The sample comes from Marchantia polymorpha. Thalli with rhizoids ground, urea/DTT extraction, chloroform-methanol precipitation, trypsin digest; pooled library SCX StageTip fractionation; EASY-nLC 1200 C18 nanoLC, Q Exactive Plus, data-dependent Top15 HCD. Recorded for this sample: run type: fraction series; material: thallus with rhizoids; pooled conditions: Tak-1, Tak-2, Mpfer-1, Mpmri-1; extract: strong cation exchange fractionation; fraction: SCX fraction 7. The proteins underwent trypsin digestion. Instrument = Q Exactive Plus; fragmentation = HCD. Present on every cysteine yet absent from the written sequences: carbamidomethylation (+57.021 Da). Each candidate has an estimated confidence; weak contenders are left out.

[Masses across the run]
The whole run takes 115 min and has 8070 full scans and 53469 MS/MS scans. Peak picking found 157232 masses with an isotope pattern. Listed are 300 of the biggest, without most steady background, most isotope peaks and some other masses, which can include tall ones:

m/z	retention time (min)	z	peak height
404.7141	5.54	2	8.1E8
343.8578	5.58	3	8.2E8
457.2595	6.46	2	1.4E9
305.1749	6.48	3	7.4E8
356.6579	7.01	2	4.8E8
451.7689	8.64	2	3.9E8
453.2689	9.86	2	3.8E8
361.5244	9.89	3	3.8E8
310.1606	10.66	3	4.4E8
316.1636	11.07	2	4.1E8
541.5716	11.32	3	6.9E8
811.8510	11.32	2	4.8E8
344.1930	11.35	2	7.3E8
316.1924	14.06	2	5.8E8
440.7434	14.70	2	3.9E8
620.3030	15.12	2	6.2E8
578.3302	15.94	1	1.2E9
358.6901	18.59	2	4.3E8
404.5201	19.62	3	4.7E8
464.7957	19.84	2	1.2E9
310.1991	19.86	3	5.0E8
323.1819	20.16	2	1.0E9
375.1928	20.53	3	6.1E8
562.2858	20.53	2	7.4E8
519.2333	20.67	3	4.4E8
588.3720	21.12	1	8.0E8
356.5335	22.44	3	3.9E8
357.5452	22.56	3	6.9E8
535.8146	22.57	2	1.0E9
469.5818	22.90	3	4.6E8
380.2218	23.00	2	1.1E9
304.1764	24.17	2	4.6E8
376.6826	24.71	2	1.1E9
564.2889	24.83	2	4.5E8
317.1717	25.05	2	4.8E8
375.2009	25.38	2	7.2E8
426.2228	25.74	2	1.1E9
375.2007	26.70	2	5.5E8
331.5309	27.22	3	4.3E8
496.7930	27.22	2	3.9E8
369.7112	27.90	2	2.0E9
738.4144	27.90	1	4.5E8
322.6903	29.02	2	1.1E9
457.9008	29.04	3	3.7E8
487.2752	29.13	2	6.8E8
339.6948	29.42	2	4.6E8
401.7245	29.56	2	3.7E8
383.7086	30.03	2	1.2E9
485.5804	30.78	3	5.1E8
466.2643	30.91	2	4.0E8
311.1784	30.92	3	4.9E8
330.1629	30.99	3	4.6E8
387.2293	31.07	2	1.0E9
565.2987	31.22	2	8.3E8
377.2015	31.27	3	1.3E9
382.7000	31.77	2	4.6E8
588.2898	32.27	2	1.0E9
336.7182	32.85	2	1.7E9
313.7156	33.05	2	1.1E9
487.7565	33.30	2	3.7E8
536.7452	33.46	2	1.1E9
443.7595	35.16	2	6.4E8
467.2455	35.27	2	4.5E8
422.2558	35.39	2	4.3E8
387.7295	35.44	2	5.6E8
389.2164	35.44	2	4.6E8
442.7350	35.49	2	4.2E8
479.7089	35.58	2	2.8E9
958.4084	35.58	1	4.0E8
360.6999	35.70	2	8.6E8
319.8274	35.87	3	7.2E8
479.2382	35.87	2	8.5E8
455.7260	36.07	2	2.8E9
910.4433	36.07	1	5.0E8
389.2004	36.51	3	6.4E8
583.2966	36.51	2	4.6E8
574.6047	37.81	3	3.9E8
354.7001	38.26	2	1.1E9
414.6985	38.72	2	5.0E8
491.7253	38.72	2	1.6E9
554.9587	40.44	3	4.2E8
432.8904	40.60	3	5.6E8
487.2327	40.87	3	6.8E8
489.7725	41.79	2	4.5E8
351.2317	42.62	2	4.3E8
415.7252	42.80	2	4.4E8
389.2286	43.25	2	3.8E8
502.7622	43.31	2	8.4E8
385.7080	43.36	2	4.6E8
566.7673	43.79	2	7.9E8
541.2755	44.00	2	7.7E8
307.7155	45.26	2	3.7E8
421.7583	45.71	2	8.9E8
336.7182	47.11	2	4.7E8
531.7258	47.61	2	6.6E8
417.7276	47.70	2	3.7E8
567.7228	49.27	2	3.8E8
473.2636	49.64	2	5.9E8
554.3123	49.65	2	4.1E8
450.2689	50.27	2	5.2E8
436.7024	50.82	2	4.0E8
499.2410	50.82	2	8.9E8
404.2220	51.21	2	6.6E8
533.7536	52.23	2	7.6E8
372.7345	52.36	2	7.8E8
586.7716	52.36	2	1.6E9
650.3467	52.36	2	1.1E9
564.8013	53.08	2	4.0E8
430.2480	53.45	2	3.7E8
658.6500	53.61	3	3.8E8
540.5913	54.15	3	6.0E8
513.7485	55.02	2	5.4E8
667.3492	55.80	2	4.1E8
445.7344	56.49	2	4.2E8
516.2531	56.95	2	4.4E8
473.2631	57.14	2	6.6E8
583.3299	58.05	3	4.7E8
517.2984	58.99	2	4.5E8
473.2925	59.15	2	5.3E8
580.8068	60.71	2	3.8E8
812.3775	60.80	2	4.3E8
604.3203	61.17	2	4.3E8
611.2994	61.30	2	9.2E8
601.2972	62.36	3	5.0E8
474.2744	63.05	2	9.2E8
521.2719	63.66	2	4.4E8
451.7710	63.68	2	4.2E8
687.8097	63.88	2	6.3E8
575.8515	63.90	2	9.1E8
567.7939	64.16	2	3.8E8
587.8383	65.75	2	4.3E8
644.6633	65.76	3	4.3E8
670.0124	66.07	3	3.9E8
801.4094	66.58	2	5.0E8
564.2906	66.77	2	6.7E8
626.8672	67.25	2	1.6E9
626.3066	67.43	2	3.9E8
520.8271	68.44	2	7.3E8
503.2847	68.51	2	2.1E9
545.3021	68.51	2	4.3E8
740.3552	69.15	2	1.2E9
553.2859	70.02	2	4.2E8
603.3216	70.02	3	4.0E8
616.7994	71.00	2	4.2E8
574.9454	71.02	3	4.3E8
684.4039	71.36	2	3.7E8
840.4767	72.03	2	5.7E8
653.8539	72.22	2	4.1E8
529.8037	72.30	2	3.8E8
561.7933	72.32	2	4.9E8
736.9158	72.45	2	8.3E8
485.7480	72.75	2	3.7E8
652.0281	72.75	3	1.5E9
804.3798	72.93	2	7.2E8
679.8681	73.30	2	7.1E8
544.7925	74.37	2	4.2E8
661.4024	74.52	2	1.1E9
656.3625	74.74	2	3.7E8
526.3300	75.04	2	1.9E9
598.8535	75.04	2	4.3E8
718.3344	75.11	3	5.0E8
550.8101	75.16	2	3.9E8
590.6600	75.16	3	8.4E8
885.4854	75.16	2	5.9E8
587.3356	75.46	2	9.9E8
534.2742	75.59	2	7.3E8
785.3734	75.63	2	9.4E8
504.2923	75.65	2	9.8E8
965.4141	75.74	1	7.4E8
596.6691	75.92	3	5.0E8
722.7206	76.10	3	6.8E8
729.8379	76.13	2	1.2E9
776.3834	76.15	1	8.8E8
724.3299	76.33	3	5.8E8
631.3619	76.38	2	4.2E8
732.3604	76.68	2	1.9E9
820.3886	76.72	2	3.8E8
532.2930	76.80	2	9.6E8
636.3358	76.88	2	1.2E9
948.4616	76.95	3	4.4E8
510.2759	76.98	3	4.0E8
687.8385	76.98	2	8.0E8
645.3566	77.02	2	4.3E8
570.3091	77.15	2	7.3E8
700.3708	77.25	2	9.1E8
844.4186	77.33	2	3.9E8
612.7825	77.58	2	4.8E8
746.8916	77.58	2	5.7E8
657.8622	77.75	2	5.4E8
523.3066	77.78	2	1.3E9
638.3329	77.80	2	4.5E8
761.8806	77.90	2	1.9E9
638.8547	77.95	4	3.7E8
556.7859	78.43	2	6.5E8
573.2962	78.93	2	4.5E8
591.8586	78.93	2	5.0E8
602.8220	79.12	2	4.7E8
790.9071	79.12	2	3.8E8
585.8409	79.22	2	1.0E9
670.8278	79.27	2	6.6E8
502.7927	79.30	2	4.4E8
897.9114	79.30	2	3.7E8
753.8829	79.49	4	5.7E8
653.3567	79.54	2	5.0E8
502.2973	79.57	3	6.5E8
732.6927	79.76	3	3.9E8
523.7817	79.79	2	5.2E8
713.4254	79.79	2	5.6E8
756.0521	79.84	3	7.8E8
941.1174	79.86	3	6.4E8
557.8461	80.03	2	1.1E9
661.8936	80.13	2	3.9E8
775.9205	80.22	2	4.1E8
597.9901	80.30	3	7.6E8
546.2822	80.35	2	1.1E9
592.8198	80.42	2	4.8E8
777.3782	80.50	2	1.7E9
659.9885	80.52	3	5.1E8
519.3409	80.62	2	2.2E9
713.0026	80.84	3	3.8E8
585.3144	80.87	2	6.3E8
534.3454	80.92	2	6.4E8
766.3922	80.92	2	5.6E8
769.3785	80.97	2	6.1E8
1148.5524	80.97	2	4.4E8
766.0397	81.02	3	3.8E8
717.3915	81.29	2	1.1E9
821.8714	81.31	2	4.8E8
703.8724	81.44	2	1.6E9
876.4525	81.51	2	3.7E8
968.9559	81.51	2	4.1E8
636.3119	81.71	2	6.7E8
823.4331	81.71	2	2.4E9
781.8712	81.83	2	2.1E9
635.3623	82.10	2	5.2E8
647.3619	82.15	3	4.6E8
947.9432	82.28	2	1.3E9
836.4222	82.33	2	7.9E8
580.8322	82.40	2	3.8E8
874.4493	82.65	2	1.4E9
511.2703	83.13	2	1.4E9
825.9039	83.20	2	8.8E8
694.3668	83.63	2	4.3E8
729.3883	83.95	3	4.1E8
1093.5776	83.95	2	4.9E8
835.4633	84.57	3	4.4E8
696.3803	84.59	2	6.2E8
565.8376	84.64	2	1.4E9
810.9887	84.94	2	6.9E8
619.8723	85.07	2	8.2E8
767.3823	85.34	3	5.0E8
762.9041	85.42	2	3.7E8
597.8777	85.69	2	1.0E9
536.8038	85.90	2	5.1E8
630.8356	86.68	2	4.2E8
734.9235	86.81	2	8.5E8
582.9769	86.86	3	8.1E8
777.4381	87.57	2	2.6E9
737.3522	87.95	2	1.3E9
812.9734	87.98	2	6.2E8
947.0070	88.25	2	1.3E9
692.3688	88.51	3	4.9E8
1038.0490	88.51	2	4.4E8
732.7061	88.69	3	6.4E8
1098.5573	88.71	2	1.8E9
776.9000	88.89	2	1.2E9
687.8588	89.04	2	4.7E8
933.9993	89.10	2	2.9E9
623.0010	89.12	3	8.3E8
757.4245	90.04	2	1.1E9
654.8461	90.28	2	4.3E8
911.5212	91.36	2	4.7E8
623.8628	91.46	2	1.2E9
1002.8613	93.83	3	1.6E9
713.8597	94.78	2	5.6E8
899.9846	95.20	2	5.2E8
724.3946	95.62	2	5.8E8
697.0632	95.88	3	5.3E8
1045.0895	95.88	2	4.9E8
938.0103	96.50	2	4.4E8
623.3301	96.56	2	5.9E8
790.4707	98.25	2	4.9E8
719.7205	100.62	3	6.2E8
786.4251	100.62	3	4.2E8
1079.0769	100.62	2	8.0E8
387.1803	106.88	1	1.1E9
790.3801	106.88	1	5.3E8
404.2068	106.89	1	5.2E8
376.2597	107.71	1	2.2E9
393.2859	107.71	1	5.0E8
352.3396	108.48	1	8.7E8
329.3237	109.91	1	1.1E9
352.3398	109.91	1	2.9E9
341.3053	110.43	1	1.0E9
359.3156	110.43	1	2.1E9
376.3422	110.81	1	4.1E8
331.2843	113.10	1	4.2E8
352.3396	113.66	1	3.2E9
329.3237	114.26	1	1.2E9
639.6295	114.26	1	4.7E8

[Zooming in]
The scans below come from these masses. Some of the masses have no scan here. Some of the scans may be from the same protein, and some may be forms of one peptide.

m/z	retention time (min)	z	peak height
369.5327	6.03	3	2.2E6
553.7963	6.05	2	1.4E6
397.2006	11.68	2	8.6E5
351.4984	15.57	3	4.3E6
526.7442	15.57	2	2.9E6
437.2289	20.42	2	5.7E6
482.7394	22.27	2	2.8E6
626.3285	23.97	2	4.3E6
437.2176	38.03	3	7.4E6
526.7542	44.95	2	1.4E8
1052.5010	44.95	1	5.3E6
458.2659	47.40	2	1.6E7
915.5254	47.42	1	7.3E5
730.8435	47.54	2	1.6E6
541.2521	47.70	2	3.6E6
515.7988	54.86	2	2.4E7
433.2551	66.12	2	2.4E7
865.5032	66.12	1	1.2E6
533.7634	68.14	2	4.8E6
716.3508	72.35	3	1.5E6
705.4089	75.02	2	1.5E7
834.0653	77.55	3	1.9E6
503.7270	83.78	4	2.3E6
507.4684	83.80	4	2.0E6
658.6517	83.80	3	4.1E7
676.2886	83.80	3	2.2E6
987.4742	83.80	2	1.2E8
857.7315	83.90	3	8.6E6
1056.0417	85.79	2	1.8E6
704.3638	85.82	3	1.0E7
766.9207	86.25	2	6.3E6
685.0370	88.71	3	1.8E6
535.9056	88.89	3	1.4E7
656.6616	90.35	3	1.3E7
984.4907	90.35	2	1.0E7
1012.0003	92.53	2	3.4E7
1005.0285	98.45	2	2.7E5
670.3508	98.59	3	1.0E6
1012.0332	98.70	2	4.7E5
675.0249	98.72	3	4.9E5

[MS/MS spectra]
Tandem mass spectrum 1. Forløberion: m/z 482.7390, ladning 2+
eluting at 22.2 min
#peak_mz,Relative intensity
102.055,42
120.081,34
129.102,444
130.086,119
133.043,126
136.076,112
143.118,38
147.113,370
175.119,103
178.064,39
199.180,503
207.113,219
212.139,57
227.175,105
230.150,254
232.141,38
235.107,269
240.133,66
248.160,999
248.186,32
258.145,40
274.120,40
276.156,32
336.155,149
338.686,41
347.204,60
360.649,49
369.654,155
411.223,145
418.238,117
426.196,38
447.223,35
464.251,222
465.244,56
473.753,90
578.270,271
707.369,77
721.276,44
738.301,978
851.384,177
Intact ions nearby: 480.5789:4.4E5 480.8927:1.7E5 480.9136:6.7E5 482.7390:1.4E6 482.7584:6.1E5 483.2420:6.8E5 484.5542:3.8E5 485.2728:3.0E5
Proposed sequence: IICCATAR
Certainty: very high, 99%
Identified fragments:
mz,ion
738.301,y6
199.180,a2
578.270,y5
851.384,y7
369.654,y6^2
133.043,immonium C(cam)
418.238,y4
227.175,b2
175.119,y1
347.204,y3
360.649,y6-H2O^2
721.276,y6-NH3
426.196,y7^2

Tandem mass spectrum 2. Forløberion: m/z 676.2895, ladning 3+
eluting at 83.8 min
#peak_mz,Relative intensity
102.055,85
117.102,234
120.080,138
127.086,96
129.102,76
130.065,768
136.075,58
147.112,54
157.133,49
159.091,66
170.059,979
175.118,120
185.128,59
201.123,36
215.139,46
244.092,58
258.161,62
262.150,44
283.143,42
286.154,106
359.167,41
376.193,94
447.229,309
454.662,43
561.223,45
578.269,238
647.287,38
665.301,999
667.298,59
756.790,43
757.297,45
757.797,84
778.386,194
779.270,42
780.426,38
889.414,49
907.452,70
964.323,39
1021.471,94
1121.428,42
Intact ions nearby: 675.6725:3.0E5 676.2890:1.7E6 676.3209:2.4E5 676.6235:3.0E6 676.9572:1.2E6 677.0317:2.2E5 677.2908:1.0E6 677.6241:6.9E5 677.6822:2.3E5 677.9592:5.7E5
Proposed sequence: VWLDPNEVNEISMANSR, carrying an iron(III) ion in place of three protons (+52.911 Da) at an undetermined site
Certainty: high, 90%
Identified fragments:
mz,ion
665.301,y6
447.229,y4
578.269,y5
778.386,y7
175.118,y1
286.154,b2
1021.471,y9
376.193,y3
102.055,immonium E
159.091,immonium W
258.161,a2
244.092,internal NE
889.414,y8-H2O
757.297,y13^2
262.150,y2
359.167,y3-NH3
647.287,y6-H2O
201.123,internal IS

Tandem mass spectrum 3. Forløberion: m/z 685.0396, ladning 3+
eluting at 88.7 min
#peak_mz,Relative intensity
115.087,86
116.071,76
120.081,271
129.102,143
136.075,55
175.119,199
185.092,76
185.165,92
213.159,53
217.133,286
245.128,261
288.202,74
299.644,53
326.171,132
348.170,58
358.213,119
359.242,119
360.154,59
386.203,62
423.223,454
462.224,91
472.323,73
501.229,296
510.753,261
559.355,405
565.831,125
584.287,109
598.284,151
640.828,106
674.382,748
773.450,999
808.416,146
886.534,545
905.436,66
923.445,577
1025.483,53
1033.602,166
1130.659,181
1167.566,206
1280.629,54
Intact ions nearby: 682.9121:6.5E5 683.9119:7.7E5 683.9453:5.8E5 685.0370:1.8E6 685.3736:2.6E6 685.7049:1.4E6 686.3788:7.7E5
Proposed sequence: KQEDPPLDPFLVDSLAIR
Certainty: very high, 99%
Identified fragments:
mz,ion
773.450,y7
674.382,y6
923.445,b8
886.534,y8
423.223,internal DPPL
559.355,y5
501.229,b4
217.133,internal PF-CO
120.081,b2-H2O^2
510.753,b9^2
245.128,internal PF
1167.566,b10
175.119,y1
1130.659,y10
1033.602,y9
598.284,b5
808.416,b7
326.171,internal PLD
565.831,y10^2
359.242,y3
358.213,internal PFL
584.287,b10^2
640.828,b11^2
185.165,internal LV-CO
462.224,b8^2
185.092,b3-NH3^2
288.202,y2
472.323,y4
905.436,b8-H2O
386.203,b3
360.154,internal DPF
348.170,b6^2
299.644,b5^2
213.159,internal LV

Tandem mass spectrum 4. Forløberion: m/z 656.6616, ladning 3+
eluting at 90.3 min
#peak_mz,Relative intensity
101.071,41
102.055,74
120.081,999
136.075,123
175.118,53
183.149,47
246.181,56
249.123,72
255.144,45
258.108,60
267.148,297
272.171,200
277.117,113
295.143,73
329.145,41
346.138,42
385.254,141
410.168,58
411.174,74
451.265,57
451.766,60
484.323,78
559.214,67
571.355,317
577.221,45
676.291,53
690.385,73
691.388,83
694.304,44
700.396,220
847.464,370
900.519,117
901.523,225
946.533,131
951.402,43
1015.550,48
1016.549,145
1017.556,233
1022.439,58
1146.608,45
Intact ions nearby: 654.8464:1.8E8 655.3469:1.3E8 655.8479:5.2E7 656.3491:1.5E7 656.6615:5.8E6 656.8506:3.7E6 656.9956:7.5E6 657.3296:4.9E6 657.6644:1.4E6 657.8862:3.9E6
Proposed sequence: EGYSSAVQEAVFESVLPR
Certainty: very high, 99%
Identified fragments:
mz,ion
120.081,immonium F
847.464,y7
571.355,y5
700.396,y6
272.171,y2
385.254,y3
946.533,y8
136.075,immonium Y
277.117,internal FE
484.323,y4
102.055,a1
249.123,internal FE-CO
258.108,internal QE
1022.439,b10
175.118,y1
676.291,b7-H2O
577.221,b6-H2O
1146.608,y10
255.144,y2-NH3
694.304,b7
951.402,b9
101.071,immonium Q
329.145,internal QEA

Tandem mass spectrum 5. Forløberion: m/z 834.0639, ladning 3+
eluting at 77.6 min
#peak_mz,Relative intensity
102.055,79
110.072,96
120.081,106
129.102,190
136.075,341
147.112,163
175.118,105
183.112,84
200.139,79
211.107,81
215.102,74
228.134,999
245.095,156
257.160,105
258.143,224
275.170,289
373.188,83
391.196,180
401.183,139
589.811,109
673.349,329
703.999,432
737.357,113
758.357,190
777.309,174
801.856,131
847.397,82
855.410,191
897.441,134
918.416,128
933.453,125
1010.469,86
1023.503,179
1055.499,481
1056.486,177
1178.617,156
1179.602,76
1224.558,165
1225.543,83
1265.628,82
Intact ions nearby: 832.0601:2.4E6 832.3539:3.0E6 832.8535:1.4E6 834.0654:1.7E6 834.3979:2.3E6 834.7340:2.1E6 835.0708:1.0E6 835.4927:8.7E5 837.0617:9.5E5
Proposed sequence: LNYPM[Oxidation]GVWEESPALSHPSVDQK
Certainty: high, 90%
Identified fragments:
mz,ion
228.134,b2
1055.499,y19^2
703.999,y19^3
136.075,immonium Y
673.349,y6
275.170,y2
258.143,y2-NH3
855.410,y15^2
758.357,y20^3
129.102,y1-H2O
391.196,b3
1023.503,y19-CH4SO^2
147.112,y1
245.095,internal PM[Oxidation]
1178.617,y11
401.183,internal PM[Oxidation]GV
897.441,y8
933.453,y17^2
589.811,y11^2
257.160,y2-H2O
110.072,immonium H
373.188,b3-H2O
211.107,b2-NH3
200.139,a2
102.055,immonium E
215.102,internal VD

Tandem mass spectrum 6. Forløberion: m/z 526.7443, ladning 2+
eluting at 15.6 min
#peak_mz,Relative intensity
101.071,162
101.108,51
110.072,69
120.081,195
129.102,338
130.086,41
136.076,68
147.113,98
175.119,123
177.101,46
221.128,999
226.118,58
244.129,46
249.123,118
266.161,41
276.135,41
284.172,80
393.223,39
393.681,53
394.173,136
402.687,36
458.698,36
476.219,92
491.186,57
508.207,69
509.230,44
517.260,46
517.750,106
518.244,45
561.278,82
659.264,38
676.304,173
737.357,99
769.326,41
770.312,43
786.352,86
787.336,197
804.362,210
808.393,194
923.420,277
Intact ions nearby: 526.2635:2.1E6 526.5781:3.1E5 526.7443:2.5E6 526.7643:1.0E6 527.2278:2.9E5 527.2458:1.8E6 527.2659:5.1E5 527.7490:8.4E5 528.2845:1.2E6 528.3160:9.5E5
Proposed sequence: TFQDYNHK
Certainty: very high, 99%
Identified fragments:
mz,ion
221.128,a2
129.102,y1-H2O
804.362,y6
787.336,y6-NH3
120.081,immonium F
676.304,y5
101.071,immonium Q
394.173,y6-NH3^2
249.123,b2
147.113,y1
476.219,y7^2
786.352,y6-H2O
561.278,y4
284.172,y2
110.072,immonium H
136.076,immonium Y
393.681,y6-H2O^2
101.108,immonium K
130.086,y1-NH3
276.135,internal FQ
266.161,y2-H2O
402.687,y6^2
Another precursor seems to contribute: KDAGSAEAFR (2+), giving y1 175.119, b2 244.129, y3 393.223, y7 737.357, y8 808.393, y9 923.420

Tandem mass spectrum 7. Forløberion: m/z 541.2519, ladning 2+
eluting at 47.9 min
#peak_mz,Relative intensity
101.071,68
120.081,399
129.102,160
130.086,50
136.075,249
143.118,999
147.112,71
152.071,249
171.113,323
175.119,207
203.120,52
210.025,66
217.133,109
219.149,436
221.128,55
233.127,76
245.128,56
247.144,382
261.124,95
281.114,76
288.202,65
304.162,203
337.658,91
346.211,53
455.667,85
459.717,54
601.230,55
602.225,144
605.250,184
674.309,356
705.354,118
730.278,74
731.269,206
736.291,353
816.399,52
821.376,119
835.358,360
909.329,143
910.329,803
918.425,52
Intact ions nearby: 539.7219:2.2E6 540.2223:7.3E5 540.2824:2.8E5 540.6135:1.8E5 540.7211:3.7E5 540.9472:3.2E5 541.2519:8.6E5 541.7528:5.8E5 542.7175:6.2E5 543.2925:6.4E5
Proposed sequence: VFVMADDER
Certainty: very high, 99%
Identified fragments:
mz,ion
219.149,a2
120.081,immonium F
247.144,b2
835.358,y7
736.291,y6
175.119,y1
304.162,y2
605.250,y5
346.211,b3

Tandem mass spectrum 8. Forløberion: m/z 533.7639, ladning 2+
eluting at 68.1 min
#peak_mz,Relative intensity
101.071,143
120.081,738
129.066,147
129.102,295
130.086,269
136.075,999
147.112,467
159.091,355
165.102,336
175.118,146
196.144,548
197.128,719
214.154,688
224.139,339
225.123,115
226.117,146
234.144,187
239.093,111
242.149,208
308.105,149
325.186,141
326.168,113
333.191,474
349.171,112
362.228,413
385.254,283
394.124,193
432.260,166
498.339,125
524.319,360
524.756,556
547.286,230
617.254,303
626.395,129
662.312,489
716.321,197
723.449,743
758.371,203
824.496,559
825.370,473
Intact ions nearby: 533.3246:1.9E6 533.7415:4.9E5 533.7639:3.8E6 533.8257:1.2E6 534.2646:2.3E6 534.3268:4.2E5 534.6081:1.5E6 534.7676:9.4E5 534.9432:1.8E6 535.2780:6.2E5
Proposed sequence: QLYDDVWK
Certainty: very high, 99%
Identified fragments:
mz,ion
136.075,immonium Y
214.154,a2
524.756,p-H2O^2
662.312,y5
333.191,y2
825.370,y6
147.112,y1
159.091,immonium W
224.139,b2-H2O
617.254,b5-H2O
129.102,y1-H2O
130.086,y1-NH3
547.286,y4
242.149,b2
716.321,b6-H2O
394.124,internal YDD
432.260,y3
101.071,a1
225.123,b2-NH3

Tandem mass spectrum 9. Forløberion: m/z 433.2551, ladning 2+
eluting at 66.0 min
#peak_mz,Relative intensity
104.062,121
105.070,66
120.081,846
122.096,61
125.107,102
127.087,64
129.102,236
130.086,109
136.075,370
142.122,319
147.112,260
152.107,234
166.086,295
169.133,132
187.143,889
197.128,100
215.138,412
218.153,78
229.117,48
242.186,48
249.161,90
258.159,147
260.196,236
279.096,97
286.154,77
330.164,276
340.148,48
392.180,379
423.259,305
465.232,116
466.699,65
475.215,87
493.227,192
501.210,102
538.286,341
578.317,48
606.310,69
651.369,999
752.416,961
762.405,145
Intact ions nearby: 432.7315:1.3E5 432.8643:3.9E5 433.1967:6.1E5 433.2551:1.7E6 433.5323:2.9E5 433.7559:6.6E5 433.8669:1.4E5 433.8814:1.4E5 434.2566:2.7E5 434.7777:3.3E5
Proposed sequence: LTLDYIK
Certainty: very high, 99%
Identified fragments:
mz,ion
651.369,y5
752.416,y6
187.143,a2
215.138,b2
392.180,internal LDY
136.075,immonium Y
538.286,y4
423.259,y3
330.164,internal TLD
147.112,y1
129.102,y1-H2O
260.196,y2
493.227,internal TLDY
130.086,y1-NH3
197.128,b2-H2O
279.096,internal DY
606.310,b5
242.186,y2-H2O
229.117,internal LD
578.317,a5

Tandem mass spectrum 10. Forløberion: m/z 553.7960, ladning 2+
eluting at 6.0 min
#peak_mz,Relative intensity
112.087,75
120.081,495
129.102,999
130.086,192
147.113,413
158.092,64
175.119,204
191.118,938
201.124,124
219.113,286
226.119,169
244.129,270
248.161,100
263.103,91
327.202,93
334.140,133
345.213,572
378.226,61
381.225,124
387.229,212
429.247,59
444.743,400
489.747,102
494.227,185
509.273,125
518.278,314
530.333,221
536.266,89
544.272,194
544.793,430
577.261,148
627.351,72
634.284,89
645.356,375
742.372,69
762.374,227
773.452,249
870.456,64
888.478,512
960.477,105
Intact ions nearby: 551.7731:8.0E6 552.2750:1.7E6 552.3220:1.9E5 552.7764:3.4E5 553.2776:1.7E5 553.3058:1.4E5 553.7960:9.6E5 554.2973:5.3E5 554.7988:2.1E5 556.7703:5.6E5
Proposed sequence: AFDKDGKPTK
Certainty: very high, 99%
Identified fragments:
mz,ion
129.102,y1-H2O
191.118,a2
345.213,y3
888.478,y8
120.081,immonium F
544.793,p-H2O^2
147.113,y1
444.743,y8^2
645.356,y6
518.278,y9^2
219.113,b2
244.129,internal DK
773.452,y7
762.374,b7
530.333,y5
387.229,y7^2
130.086,y1-NH3
577.261,b5
334.140,b3
509.273,y9-H2O^2
960.477,b9
248.161,y2
327.202,y3-H2O
263.103,internal FD
634.284,b6
627.351,y6-H2O
378.226,y7-H2O^2
429.247,internal KDGK

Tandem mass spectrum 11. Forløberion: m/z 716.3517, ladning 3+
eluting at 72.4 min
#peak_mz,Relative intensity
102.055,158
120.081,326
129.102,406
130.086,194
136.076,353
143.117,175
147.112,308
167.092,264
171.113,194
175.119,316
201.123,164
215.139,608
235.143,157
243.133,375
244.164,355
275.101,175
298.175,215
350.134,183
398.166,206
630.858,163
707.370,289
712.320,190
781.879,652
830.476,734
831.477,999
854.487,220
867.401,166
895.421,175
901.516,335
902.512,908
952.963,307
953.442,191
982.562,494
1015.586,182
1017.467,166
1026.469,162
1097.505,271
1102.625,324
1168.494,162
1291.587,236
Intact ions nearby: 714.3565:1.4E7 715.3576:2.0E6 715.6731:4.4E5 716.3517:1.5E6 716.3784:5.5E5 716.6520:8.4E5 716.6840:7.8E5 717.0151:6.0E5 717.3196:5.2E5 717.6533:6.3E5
Proposed sequence: LEDNISAIGHASNLASESYR
Certainty: high, 90%
Identified fragments:
mz,ion
781.879,y15^2
215.139,a2
243.133,b2
136.076,immonium Y
175.119,y1
952.963,y18^2
1097.505,y10
1291.587,y12
712.320,y6
895.421,y17^2
1017.467,y19^2
1026.469,y9
102.055,immonium E

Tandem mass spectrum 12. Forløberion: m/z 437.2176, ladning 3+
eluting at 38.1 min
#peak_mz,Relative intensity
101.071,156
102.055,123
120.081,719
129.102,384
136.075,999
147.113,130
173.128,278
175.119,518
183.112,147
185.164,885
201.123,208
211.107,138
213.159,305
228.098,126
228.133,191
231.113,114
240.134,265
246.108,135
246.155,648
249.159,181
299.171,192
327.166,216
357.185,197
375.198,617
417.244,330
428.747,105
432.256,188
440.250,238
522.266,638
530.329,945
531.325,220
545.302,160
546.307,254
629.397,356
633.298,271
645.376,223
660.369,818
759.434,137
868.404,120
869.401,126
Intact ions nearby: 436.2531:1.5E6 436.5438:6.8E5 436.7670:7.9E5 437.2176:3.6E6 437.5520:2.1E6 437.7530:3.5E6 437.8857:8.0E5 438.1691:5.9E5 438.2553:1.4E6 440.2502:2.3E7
Proposed sequence: EKSLSDQFEAR
Certainty: very high, 99%
Identified fragments:
mz,ion
120.081,immonium F
246.155,y2
522.266,y4
375.198,y3
175.119,y1
633.298,y5-NH3
240.134,b2-H2O
440.250,b4-H2O
327.166,b3-H2O
357.185,y3-H2O
101.071,immonium Q
102.055,a1

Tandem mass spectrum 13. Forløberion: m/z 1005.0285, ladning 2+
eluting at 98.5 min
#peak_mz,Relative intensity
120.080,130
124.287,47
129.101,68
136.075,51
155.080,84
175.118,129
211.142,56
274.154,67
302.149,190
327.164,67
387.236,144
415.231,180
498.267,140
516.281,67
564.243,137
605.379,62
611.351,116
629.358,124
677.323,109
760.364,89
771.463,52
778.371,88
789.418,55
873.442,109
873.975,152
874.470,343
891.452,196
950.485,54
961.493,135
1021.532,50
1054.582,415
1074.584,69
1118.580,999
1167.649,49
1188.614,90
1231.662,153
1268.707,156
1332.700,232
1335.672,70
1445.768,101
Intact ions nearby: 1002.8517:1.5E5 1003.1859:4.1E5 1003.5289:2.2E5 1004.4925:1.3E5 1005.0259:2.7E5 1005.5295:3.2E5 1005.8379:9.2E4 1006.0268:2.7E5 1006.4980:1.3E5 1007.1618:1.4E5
Proposed sequence: FDPGFLTLPADVLTTVM[Oxidation]R
Certainty: high, 90%
Identified fragments:
mz,ion
1118.580,y10
1054.582,y10-CH4SO
1332.700,y12
891.452,b8
302.149,internal PGF
415.231,internal PGFL
1268.707,y12-CH4SO
1231.662,y11
873.975,y16^2
564.243,b5
120.080,immonium F
175.118,y1
629.358,internal PGFLTL
677.323,b6
873.442,b8-H2O
1445.768,y13
760.364,b7-H2O
778.371,b7
155.080,internal PG
516.281,internal PGFLT
211.142,internal LP
950.485,y8
771.463,y7-CH4SO
1021.532,y9

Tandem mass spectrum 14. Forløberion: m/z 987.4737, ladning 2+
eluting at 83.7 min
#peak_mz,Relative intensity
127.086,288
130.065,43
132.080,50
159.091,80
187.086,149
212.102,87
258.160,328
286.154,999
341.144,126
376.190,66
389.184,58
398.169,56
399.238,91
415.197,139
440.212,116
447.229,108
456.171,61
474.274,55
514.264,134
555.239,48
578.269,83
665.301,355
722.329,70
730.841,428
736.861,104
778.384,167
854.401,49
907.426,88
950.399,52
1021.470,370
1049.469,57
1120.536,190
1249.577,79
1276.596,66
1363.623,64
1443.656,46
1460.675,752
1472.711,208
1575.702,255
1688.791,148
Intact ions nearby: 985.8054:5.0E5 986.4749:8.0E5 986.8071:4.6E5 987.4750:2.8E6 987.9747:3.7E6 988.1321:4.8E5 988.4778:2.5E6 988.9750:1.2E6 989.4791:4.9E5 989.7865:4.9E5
Compared with scan 2, this peptide measures about 52.91 Da lighter. Recurring here: scan 2's b2, y3, y4, y5, y6, y7 and y9. Shifted by that mass, divided by the ion's charge: that scan's y13^2 to 730.841.
Proposed sequence: VWLDPNEVNEISMANSR
Certainty: very high, 99%
Identified fragments:
mz,ion
286.154,b2
1460.675,y13
730.841,y13^2
1021.470,y9
665.301,y6
258.160,a2
1575.702,y14
1120.536,y10
778.384,y7
1688.791,y15
415.197,internal WLD
514.264,b4
341.144,internal PNE
440.212,internal LDPN
447.229,y4
399.238,b3
907.426,y8
212.102,internal PN
578.269,y5
159.091,immonium W
1249.577,y11
722.329,y13-NH3^2
376.190,y3
1363.623,y12
456.171,internal DPNE
854.401,b7
1443.656,y13-NH3

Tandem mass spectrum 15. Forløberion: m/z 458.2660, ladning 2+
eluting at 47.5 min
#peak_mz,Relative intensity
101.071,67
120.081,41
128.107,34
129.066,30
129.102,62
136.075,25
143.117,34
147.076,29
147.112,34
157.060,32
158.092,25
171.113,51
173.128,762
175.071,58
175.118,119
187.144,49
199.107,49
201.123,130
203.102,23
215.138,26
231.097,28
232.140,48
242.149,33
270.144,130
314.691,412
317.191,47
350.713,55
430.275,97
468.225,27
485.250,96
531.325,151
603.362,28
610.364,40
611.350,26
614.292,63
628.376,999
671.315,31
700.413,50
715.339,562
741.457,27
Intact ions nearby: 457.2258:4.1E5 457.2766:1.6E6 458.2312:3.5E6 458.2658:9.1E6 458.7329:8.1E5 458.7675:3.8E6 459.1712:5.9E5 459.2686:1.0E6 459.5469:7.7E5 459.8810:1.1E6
Proposed sequence: SSIPTLAAR
Certainty: very high, 99%
Identified fragments:
mz,ion
628.376,y6
173.128,internal SI-CO
314.691,y6^2
531.325,y5
201.123,internal SI
270.144,b3-H2O
175.118,y1
430.275,y4
175.071,b2
171.113,internal PT-CO
187.144,internal TL-CO
199.107,internal PT
317.191,y3
610.364,y6-H2O
157.060,b2-H2O
147.076,a2
741.457,y7
611.350,y6-NH3
215.138,internal TL
158.092,y1-NH3

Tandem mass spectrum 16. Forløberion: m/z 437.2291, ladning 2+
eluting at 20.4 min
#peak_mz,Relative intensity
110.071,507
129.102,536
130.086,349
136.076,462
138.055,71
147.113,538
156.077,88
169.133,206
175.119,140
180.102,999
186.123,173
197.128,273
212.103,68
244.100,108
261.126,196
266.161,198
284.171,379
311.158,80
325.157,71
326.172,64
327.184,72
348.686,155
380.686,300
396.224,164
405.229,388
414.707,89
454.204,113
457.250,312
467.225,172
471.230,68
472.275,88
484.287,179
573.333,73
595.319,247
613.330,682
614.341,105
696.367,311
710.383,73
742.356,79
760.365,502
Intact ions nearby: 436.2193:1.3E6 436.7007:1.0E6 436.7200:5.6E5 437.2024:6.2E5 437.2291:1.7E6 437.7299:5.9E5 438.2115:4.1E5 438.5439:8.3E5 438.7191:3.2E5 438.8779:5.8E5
Proposed sequence: LM[Oxidation]ESIHK
Certainty: very high, 99%
Identified fragments:
mz,ion
613.330,y5
147.113,y1
129.102,y1-H2O
110.071,immonium H
760.365,y6
405.229,p-CH4SO^2
284.171,y2
130.086,y1-NH3
696.367,y6-CH4SO
380.686,y6^2
197.128,b2-CH4SO
595.319,y5-H2O
266.161,y2-H2O
261.126,b2
484.287,y4
467.225,internal ESIH
348.686,y6-CH4SO^2
742.356,y6-H2O
326.172,b3-CH4SO

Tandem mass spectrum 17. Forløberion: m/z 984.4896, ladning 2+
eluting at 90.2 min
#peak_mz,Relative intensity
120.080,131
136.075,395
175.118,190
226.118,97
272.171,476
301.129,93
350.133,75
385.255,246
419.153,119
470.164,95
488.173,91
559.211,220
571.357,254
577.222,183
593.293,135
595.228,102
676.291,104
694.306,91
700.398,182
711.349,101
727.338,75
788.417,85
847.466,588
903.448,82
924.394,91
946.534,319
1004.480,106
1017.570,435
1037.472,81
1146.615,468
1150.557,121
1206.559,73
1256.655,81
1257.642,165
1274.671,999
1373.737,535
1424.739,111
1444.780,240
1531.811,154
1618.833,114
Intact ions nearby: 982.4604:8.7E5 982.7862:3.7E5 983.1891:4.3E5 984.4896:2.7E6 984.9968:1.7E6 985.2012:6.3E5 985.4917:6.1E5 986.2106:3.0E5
The same neutral mass as scan 4, at another charge and at about the same time. The peaks in common include scan 4's y1, y2, y3, y5, y6, y7, y8 and y10.
Proposed sequence: EGYSSAVQEAVFESVLPR
Certainty: very high, 99%
Identified fragments:
mz,ion
1274.671,y11
847.466,y7
1373.737,y12
272.171,y2
1146.615,y10
1017.570,y9
136.075,immonium Y
946.534,y8
571.357,y5
385.255,y3
1444.780,y13
175.118,y1
577.222,b6-H2O
700.398,y6
1257.642,y11-NH3
1531.811,y14
120.080,immonium F
419.153,b4-H2O
1618.833,y15
676.291,b7-H2O
595.228,b6
694.306,b7
1256.655,y11-H2O
350.133,b3

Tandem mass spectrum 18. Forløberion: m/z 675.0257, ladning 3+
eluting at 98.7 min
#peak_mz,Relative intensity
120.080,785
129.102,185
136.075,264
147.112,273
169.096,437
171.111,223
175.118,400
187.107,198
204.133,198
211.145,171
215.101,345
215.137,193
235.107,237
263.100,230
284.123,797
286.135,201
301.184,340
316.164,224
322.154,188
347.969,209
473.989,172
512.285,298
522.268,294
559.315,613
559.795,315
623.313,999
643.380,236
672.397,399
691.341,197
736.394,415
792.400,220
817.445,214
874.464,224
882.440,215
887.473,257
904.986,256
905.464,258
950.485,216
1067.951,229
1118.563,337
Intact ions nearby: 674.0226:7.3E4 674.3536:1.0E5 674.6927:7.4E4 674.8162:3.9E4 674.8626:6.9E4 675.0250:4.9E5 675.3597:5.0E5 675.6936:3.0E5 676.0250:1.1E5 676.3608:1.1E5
Proposed sequence: FDPAFLTLPADVLTTVM[Oxidation]R
Certainty: very high, 99%
Identified fragments:
mz,ion
623.313,y5
284.123,internal DPA
120.080,immonium F
559.315,y5-CH4SO
169.096,internal PA
736.394,y6
175.118,y1
672.397,y6-CH4SO
215.101,internal DV
1118.563,y10
559.795,y10^2
522.268,y4
905.464,b8
887.473,b8-H2O
235.107,a2
643.380,internal PAFLTL
263.100,b2
316.164,internal PAF
792.400,b7
950.485,y8
817.445,y7-H2O
286.135,internal ADV
187.107,internal DV-CO
691.341,b6
215.137,internal LT
322.154,y2

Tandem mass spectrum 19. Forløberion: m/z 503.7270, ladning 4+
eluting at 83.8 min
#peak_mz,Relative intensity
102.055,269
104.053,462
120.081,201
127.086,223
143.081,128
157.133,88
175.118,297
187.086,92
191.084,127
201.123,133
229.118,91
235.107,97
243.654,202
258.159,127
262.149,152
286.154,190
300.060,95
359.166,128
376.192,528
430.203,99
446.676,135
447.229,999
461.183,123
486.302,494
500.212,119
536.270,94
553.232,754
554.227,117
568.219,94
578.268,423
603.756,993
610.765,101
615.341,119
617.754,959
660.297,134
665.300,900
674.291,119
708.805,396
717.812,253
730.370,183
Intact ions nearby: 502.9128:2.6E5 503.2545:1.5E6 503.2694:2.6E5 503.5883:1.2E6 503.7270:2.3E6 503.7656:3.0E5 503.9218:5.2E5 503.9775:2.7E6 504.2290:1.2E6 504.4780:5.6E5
Proposed sequence: VWLDPNEVNEISMANSR with a calcium ion in place of two protons (+37.947 Da) (unlocalised)
Certainty: low, 40%
Runners-up: anything else (low, 60%)
Identified fragments:
mz,ion
447.229,y4
665.300,y6
376.192,y3
104.053,immonium M
578.268,y5
175.118,y1
102.055,immonium E
286.154,b2
262.149,y2
359.166,y3-NH3
258.159,a2
430.203,y4-NH3

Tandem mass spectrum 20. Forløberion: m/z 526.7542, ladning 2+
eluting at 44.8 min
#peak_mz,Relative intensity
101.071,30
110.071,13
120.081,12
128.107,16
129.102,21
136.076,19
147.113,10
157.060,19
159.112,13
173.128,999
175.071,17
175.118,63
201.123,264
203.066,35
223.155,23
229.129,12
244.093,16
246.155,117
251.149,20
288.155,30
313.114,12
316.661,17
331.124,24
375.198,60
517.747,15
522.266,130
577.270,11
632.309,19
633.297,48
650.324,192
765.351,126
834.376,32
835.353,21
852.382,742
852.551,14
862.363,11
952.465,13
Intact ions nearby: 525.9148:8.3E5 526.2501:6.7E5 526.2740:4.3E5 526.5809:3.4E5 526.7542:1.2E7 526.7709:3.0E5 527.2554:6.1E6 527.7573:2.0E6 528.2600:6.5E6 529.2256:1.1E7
Compared with scan 12, the neutral mass is about 257.14 Da lighter. Recurring here: that scan's y1, y2, y3 and y4.
Proposed sequence: SLSDQFEAR
Certainty: very high, 99%
Identified fragments:
mz,ion
173.128,a2
852.382,y7
201.123,b2
650.324,y5
522.266,y4
765.351,y6
246.155,y2
175.118,y1
375.198,y3
633.297,y5-NH3
203.066,internal SD
834.376,y7-H2O
101.071,immonium Q
288.155,b3
331.124,internal SDQ
835.353,y7-NH3
632.309,y5-H2O
175.071,internal SD-CO
316.661,y5-H2O^2
244.093,internal DQ
517.747,p-H2O^2
313.114,internal SDQ-H2O
229.129,y2-NH3
120.081,immonium F

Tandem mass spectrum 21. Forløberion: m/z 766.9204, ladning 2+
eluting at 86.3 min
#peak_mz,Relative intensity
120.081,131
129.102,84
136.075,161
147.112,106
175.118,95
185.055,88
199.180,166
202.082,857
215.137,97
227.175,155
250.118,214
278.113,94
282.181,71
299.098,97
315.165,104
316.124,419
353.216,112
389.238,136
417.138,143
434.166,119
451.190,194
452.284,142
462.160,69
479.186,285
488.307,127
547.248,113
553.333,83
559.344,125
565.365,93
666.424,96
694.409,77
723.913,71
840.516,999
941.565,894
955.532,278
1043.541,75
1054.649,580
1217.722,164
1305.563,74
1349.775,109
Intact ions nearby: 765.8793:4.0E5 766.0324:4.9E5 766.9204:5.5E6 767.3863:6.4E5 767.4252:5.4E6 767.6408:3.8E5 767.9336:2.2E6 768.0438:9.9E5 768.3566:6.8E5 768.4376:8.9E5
Proposed sequence: SNNYLTPALAVLEK
Certainty: very high, 99%
Identified fragments:
mz,ion
840.516,y8
941.565,y9
202.082,b2
1054.649,y10
316.124,b3
479.186,b4
250.118,internal NY-CO
451.190,a4
136.075,immonium Y
452.284,internal PALAV
389.238,y3
488.307,y4
559.344,y5
353.216,internal PALA
147.112,y1
215.137,internal LT
299.098,b3-NH3
278.113,internal NY
565.365,internal PALAVL
185.055,b2-NH3
129.102,y1-H2O
282.181,internal PAL
462.160,b4-NH3

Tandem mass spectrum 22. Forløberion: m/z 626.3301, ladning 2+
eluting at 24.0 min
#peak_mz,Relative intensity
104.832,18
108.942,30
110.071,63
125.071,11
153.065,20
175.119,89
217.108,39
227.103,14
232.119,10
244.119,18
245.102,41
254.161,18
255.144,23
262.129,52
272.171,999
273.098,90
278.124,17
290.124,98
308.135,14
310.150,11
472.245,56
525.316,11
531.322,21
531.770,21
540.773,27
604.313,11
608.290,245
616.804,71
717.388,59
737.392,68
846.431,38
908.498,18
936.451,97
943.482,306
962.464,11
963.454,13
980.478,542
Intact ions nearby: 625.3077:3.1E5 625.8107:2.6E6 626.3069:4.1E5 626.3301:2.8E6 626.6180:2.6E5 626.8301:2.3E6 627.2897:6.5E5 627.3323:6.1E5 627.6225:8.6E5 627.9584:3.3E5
Proposed sequence: TPAVRPDGADPR
Certainty: low, 60%
Runners-up: anything else (low, 40%)
Identified fragments:
mz,ion
272.171,y2
980.478,b10
175.119,y1
737.392,b7
255.144,y2-NH3
254.161,y2-H2O
963.454,b10-NH3
962.464,b10-H2O
525.316,b5

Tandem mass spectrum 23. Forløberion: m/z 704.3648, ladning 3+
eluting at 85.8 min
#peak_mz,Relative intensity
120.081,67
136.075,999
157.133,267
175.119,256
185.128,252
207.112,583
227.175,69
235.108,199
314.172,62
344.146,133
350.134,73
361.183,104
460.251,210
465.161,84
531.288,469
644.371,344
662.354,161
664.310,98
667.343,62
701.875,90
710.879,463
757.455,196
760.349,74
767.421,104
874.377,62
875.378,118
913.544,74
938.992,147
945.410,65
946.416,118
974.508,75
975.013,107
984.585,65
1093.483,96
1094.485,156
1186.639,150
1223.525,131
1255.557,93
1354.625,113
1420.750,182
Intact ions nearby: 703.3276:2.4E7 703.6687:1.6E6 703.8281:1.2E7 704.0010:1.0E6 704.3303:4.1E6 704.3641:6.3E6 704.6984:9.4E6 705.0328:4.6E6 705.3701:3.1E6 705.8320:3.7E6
Proposed sequence: YADDILPHSDAGVLLAVADR
Certainty: very high, 99%
Identified fragments:
mz,ion
136.075,immonium Y
207.112,a2
531.288,y5
710.879,y14^2
644.371,y6
157.133,internal LA-CO
175.119,y1
185.128,internal LA
460.251,y4
235.108,b2
757.455,y7
1420.750,y14
662.354,y13^2
1186.639,y12
938.992,y18^2
344.146,internal DDI
1354.625,b13
975.013,y19^2 isotope
767.421,y15^2
361.183,y3
1255.557,b12
701.875,y14-H2O^2
465.161,b4
974.508,y19^2
913.544,y9
350.134,b3
227.175,internal IL
984.585,y10

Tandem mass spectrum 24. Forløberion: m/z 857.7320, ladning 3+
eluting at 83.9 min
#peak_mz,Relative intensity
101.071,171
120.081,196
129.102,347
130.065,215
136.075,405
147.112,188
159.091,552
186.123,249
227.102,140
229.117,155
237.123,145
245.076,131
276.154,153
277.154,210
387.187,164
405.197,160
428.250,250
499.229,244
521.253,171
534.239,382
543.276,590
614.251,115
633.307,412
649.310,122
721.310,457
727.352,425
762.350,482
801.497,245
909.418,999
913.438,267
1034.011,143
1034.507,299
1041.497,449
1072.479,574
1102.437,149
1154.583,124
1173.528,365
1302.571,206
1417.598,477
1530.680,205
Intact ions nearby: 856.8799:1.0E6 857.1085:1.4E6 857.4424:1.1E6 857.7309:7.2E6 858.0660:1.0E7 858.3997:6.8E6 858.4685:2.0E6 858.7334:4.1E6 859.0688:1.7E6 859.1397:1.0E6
Proposed sequence: GKEIDPSWQIDETYFEVEEEK
Certainty: very high, 99%
Identified fragments:
mz,ion
909.418,y7
543.276,b5
1072.479,y8
159.091,immonium W
762.350,y6
1417.598,y11
1041.497,b9
633.307,y5
136.075,immonium Y
534.239,y4
1173.528,y9
129.102,y1-H2O
913.438,b8
428.250,b4
186.123,b2
499.229,internal PSWQ
1302.571,y10
1530.680,y12
120.081,immonium F
147.112,y1
101.071,immonium Q
521.253,b9^2
387.187,y3-H2O
405.197,y3
229.117,internal ID
276.154,y2
245.076,internal DE
1154.583,b10

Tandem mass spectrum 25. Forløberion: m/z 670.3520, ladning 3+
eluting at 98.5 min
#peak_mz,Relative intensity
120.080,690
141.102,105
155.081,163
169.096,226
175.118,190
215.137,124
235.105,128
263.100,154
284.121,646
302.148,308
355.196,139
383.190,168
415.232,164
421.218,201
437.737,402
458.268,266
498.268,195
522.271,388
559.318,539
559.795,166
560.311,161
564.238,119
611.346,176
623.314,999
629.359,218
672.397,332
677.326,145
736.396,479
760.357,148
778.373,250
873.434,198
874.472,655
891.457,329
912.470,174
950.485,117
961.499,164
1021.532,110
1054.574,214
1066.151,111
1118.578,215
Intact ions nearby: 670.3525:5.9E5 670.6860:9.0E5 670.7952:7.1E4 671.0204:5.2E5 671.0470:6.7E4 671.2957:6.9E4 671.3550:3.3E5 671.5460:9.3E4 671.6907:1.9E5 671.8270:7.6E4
The same neutral mass as scan 13, at another charge and at about the same time. Shared peaks include that scan's b5, b6, b7, b8, y1, y8, y9 and y10.
Proposed sequence: FDPGFLTLPADVLTTVM[Oxidation]R
Certainty: very high, 99%
Identified fragments:
mz,ion
623.314,y5
120.080,immonium F
284.121,internal PAD
559.318,y5-CH4SO
736.396,y6
522.271,y4
672.397,y6-CH4SO
891.457,b8
302.148,internal PGF
458.268,y4-CH4SO
778.373,b7
169.096,internal PA
629.359,internal PGFLTL
1118.578,y10
421.218,y3
873.434,b8-H2O
175.118,y1
383.190,internal PADV
559.795,y10^2
415.232,internal PGFL
155.081,internal PG
263.100,b2
760.357,b7-H2O
677.326,b6
235.105,a2
215.137,internal LT
564.238,b5
950.485,y8
1021.532,y9
141.102,internal PA-CO

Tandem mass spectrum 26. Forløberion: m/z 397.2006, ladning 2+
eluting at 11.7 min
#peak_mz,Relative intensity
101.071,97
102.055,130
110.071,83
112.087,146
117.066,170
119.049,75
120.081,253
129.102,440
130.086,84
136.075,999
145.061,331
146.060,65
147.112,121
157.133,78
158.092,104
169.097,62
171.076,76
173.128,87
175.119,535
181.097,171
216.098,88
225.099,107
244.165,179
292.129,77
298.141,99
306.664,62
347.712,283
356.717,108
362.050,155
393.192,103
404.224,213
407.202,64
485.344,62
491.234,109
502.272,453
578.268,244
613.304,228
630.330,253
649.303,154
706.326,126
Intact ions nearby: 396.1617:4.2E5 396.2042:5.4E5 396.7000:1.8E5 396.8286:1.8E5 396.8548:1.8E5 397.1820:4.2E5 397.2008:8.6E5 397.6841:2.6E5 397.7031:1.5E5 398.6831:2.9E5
Proposed sequence: unassigned

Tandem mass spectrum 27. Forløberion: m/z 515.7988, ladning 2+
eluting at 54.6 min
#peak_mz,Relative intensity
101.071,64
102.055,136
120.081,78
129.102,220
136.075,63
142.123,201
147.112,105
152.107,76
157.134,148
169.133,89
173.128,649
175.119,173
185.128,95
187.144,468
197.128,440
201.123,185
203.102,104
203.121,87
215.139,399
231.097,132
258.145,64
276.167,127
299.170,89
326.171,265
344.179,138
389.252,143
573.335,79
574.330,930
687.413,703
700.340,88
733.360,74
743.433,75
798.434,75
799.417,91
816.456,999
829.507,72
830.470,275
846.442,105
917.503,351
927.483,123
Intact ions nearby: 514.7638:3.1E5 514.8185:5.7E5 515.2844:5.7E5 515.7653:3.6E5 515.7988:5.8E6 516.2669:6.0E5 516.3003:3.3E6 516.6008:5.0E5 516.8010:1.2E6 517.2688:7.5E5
Proposed sequence: LTELGQLTR
Certainty: very high, 99%
Identified fragments:
mz,ion
816.456,y7
574.330,y5
687.413,y6
187.144,a2
197.128,b2-H2O
215.139,b2
917.503,y8
326.171,b3-H2O
175.119,y1
389.252,y3
344.179,b3
102.055,immonium E
231.097,internal TE
276.167,y2
203.102,internal TE-CO
299.170,internal LGQ
101.071,immonium Q

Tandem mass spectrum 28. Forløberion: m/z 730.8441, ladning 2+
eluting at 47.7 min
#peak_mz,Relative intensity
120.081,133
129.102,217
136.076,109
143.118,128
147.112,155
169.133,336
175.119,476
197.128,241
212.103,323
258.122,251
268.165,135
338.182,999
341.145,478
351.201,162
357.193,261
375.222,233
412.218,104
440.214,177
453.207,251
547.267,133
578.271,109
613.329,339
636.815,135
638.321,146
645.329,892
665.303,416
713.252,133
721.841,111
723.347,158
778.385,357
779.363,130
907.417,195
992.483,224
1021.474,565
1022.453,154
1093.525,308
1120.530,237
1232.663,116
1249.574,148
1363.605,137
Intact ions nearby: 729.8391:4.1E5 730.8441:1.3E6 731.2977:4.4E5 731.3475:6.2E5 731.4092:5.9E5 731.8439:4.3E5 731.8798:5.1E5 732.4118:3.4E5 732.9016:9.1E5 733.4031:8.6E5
Against scan 14, the neutral mass is about 513.26 Da lighter. Shared peaks include that scan's y5, y6, y7, y8, y9, y10, y11 and y12. Shifted by that mass: that scan's b7 to 341.145 (b3 here).
Proposed sequence: PNEVNEISMANSR
Certainty: very high, 99%
Identified fragments:
mz,ion
1021.474,y9
341.145,b3
175.119,y1
665.303,y6
778.385,y7
212.103,b2
1120.530,y10
907.417,y8
440.214,b4
1249.574,y11
1363.605,y12
779.363,b7-NH3
721.841,p-H2O^2
578.271,y5
412.218,a4

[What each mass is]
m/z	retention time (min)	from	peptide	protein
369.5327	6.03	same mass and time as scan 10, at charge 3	AFDKDGKPTK	glycine--tRNA ligase (A0A2R6W1I8)
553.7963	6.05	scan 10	AFDKDGKPTK	glycine--tRNA ligase (A0A2R6W1I8)
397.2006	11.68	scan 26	unknown	-
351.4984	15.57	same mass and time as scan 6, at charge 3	TFQDYNHK	NAD(P)-binding domain-containing protein (A0A176VCK8)
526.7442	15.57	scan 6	TFQDYNHK	NAD(P)-binding domain-containing protein (A0A176VCK8)
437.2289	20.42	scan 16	LM[Oxidation]ESIHK	Ribosomal protein L19 (A0A176W4P0)
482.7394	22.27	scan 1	IICCATAR	NAD(P)-binding domain-containing protein (A0A176VCK8)
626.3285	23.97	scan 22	TPAVRPDGADPR (uncertain)	NAD(P)-binding domain-containing protein (A0A176VCK8), if the peptide is right
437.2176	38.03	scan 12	EKSLSDQFEAR	Ribosomal protein L19 (A0A176W4P0)
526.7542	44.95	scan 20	SLSDQFEAR	Ribosomal protein L19 (A0A176W4P0)
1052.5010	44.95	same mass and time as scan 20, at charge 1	SLSDQFEAR	Ribosomal protein L19 (A0A176W4P0)
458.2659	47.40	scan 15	SSIPTLAAR	glycine--tRNA ligase (A0A2R6W1I8)
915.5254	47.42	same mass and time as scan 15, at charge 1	SSIPTLAAR	glycine--tRNA ligase (A0A2R6W1I8)
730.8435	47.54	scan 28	PNEVNEISMANSR	Ribosomal protein L19 (A0A176W4P0)
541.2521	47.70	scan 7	VFVMADDER	glycine--tRNA ligase (A0A2R6W1I8)
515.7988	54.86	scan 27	LTELGQLTR	NAD(P)-binding domain-containing protein (A0A176VCK8)
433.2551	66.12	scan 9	LTLDYIK	NAD(P)-binding domain-containing protein (A0A176VCK8)
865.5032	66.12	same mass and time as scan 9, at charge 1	LTLDYIK	NAD(P)-binding domain-containing protein (A0A176VCK8)
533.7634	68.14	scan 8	QLYDDVWK	NAD(P)-binding domain-containing protein (A0A176VCK8)
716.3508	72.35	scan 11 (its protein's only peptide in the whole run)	LEDNISAIGHASNLASESYR	3'(2'),5'-bisphosphate nucleotidase (A0AAF6BXS5) (rests on one peptide)
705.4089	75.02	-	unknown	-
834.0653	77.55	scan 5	LNYPM[Oxidation]GVWEESPALSHPSVDQK	glycine--tRNA ligase (A0A2R6W1I8)
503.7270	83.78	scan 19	VWLDPNEVNEISMANSR, carrying a calcium ion in place of two protons (+37.947 Da) at an undetermined site (only a guess)	Ribosomal protein L19 (A0A176W4P0), if the peptide is right
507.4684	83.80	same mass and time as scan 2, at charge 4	VWLDPNEVNEISMANSR with an iron(III) ion in place of three protons (+52.911 Da); the site is not settled	Ribosomal protein L19 (A0A176W4P0)
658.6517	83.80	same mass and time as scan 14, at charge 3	VWLDPNEVNEISMANSR	Ribosomal protein L19 (A0A176W4P0)
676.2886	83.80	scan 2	VWLDPNEVNEISMANSR plus an iron(III) ion in place of three protons (+52.911 Da), site not determined	Ribosomal protein L19 (A0A176W4P0)
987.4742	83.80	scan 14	VWLDPNEVNEISMANSR	Ribosomal protein L19 (A0A176W4P0)
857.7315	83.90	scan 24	GKEIDPSWQIDETYFEVEEEK	glycine--tRNA ligase (A0A2R6W1I8)
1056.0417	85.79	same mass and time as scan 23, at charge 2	YADDILPHSDAGVLLAVADR	glycine--tRNA ligase (A0A2R6W1I8)
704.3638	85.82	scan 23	YADDILPHSDAGVLLAVADR	glycine--tRNA ligase (A0A2R6W1I8)
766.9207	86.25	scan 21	SNNYLTPALAVLEK	NAD(P)-binding domain-containing protein (A0A176VCK8)
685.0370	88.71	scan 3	KQEDPPLDPFLVDSLAIR	NAD(P)-binding domain-containing protein (A0A176VCK8)
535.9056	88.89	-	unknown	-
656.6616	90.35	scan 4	EGYSSAVQEAVFESVLPR	glycine--tRNA ligase (A0A2R6W1I8)
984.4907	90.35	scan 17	EGYSSAVQEAVFESVLPR	glycine--tRNA ligase (A0A2R6W1I8)
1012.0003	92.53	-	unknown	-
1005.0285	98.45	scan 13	FDPGFLTLPADVLTTVM[Oxidation]R	glycine--tRNA ligase (A0A2R6W1I8)
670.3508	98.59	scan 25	FDPGFLTLPADVLTTVM[Oxidation]R	glycine--tRNA ligase (A0A2R6W1I8)
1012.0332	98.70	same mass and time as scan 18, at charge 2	FDPAFLTLPADVLTTVM[Oxidation]R	a variant or close relative of glycine--tRNA ligase (A0A2R6W1I8)
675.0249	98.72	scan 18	FDPAFLTLPADVLTTVM[Oxidation]R	a variant or close relative of glycine--tRNA ligase (A0A2R6W1I8)

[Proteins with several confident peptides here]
- Scans 1, 3, 6, 8, 9, 21 and 27: 7 peptides of NAD(P)-binding domain-containing protein (AXG93_3810s1080, A0A176VCK8). These scans cover residues 232-239, 241-249, 343-350, 371-378, 524-541, 567-573 and 697-710 of its 712 residues. Scan 22 may belong here too.
- Scans 2, 12, 14, 16, 20 and 28: 5 peptides of Ribosomal protein L19 (AXG93_1062s1260, A0A176W4P0). These scans cover residues 22-38, 138-144 and 152-162 of its 206 residues. Scan 19 may belong here too.
- Scans 4, 5, 7, 10, 13, 15, 17, 18, 23, 24 and 25: 9 peptides of glycine--tRNA ligase (MARPO_0186s0003, A0A2R6W1I8) or of its close relatives.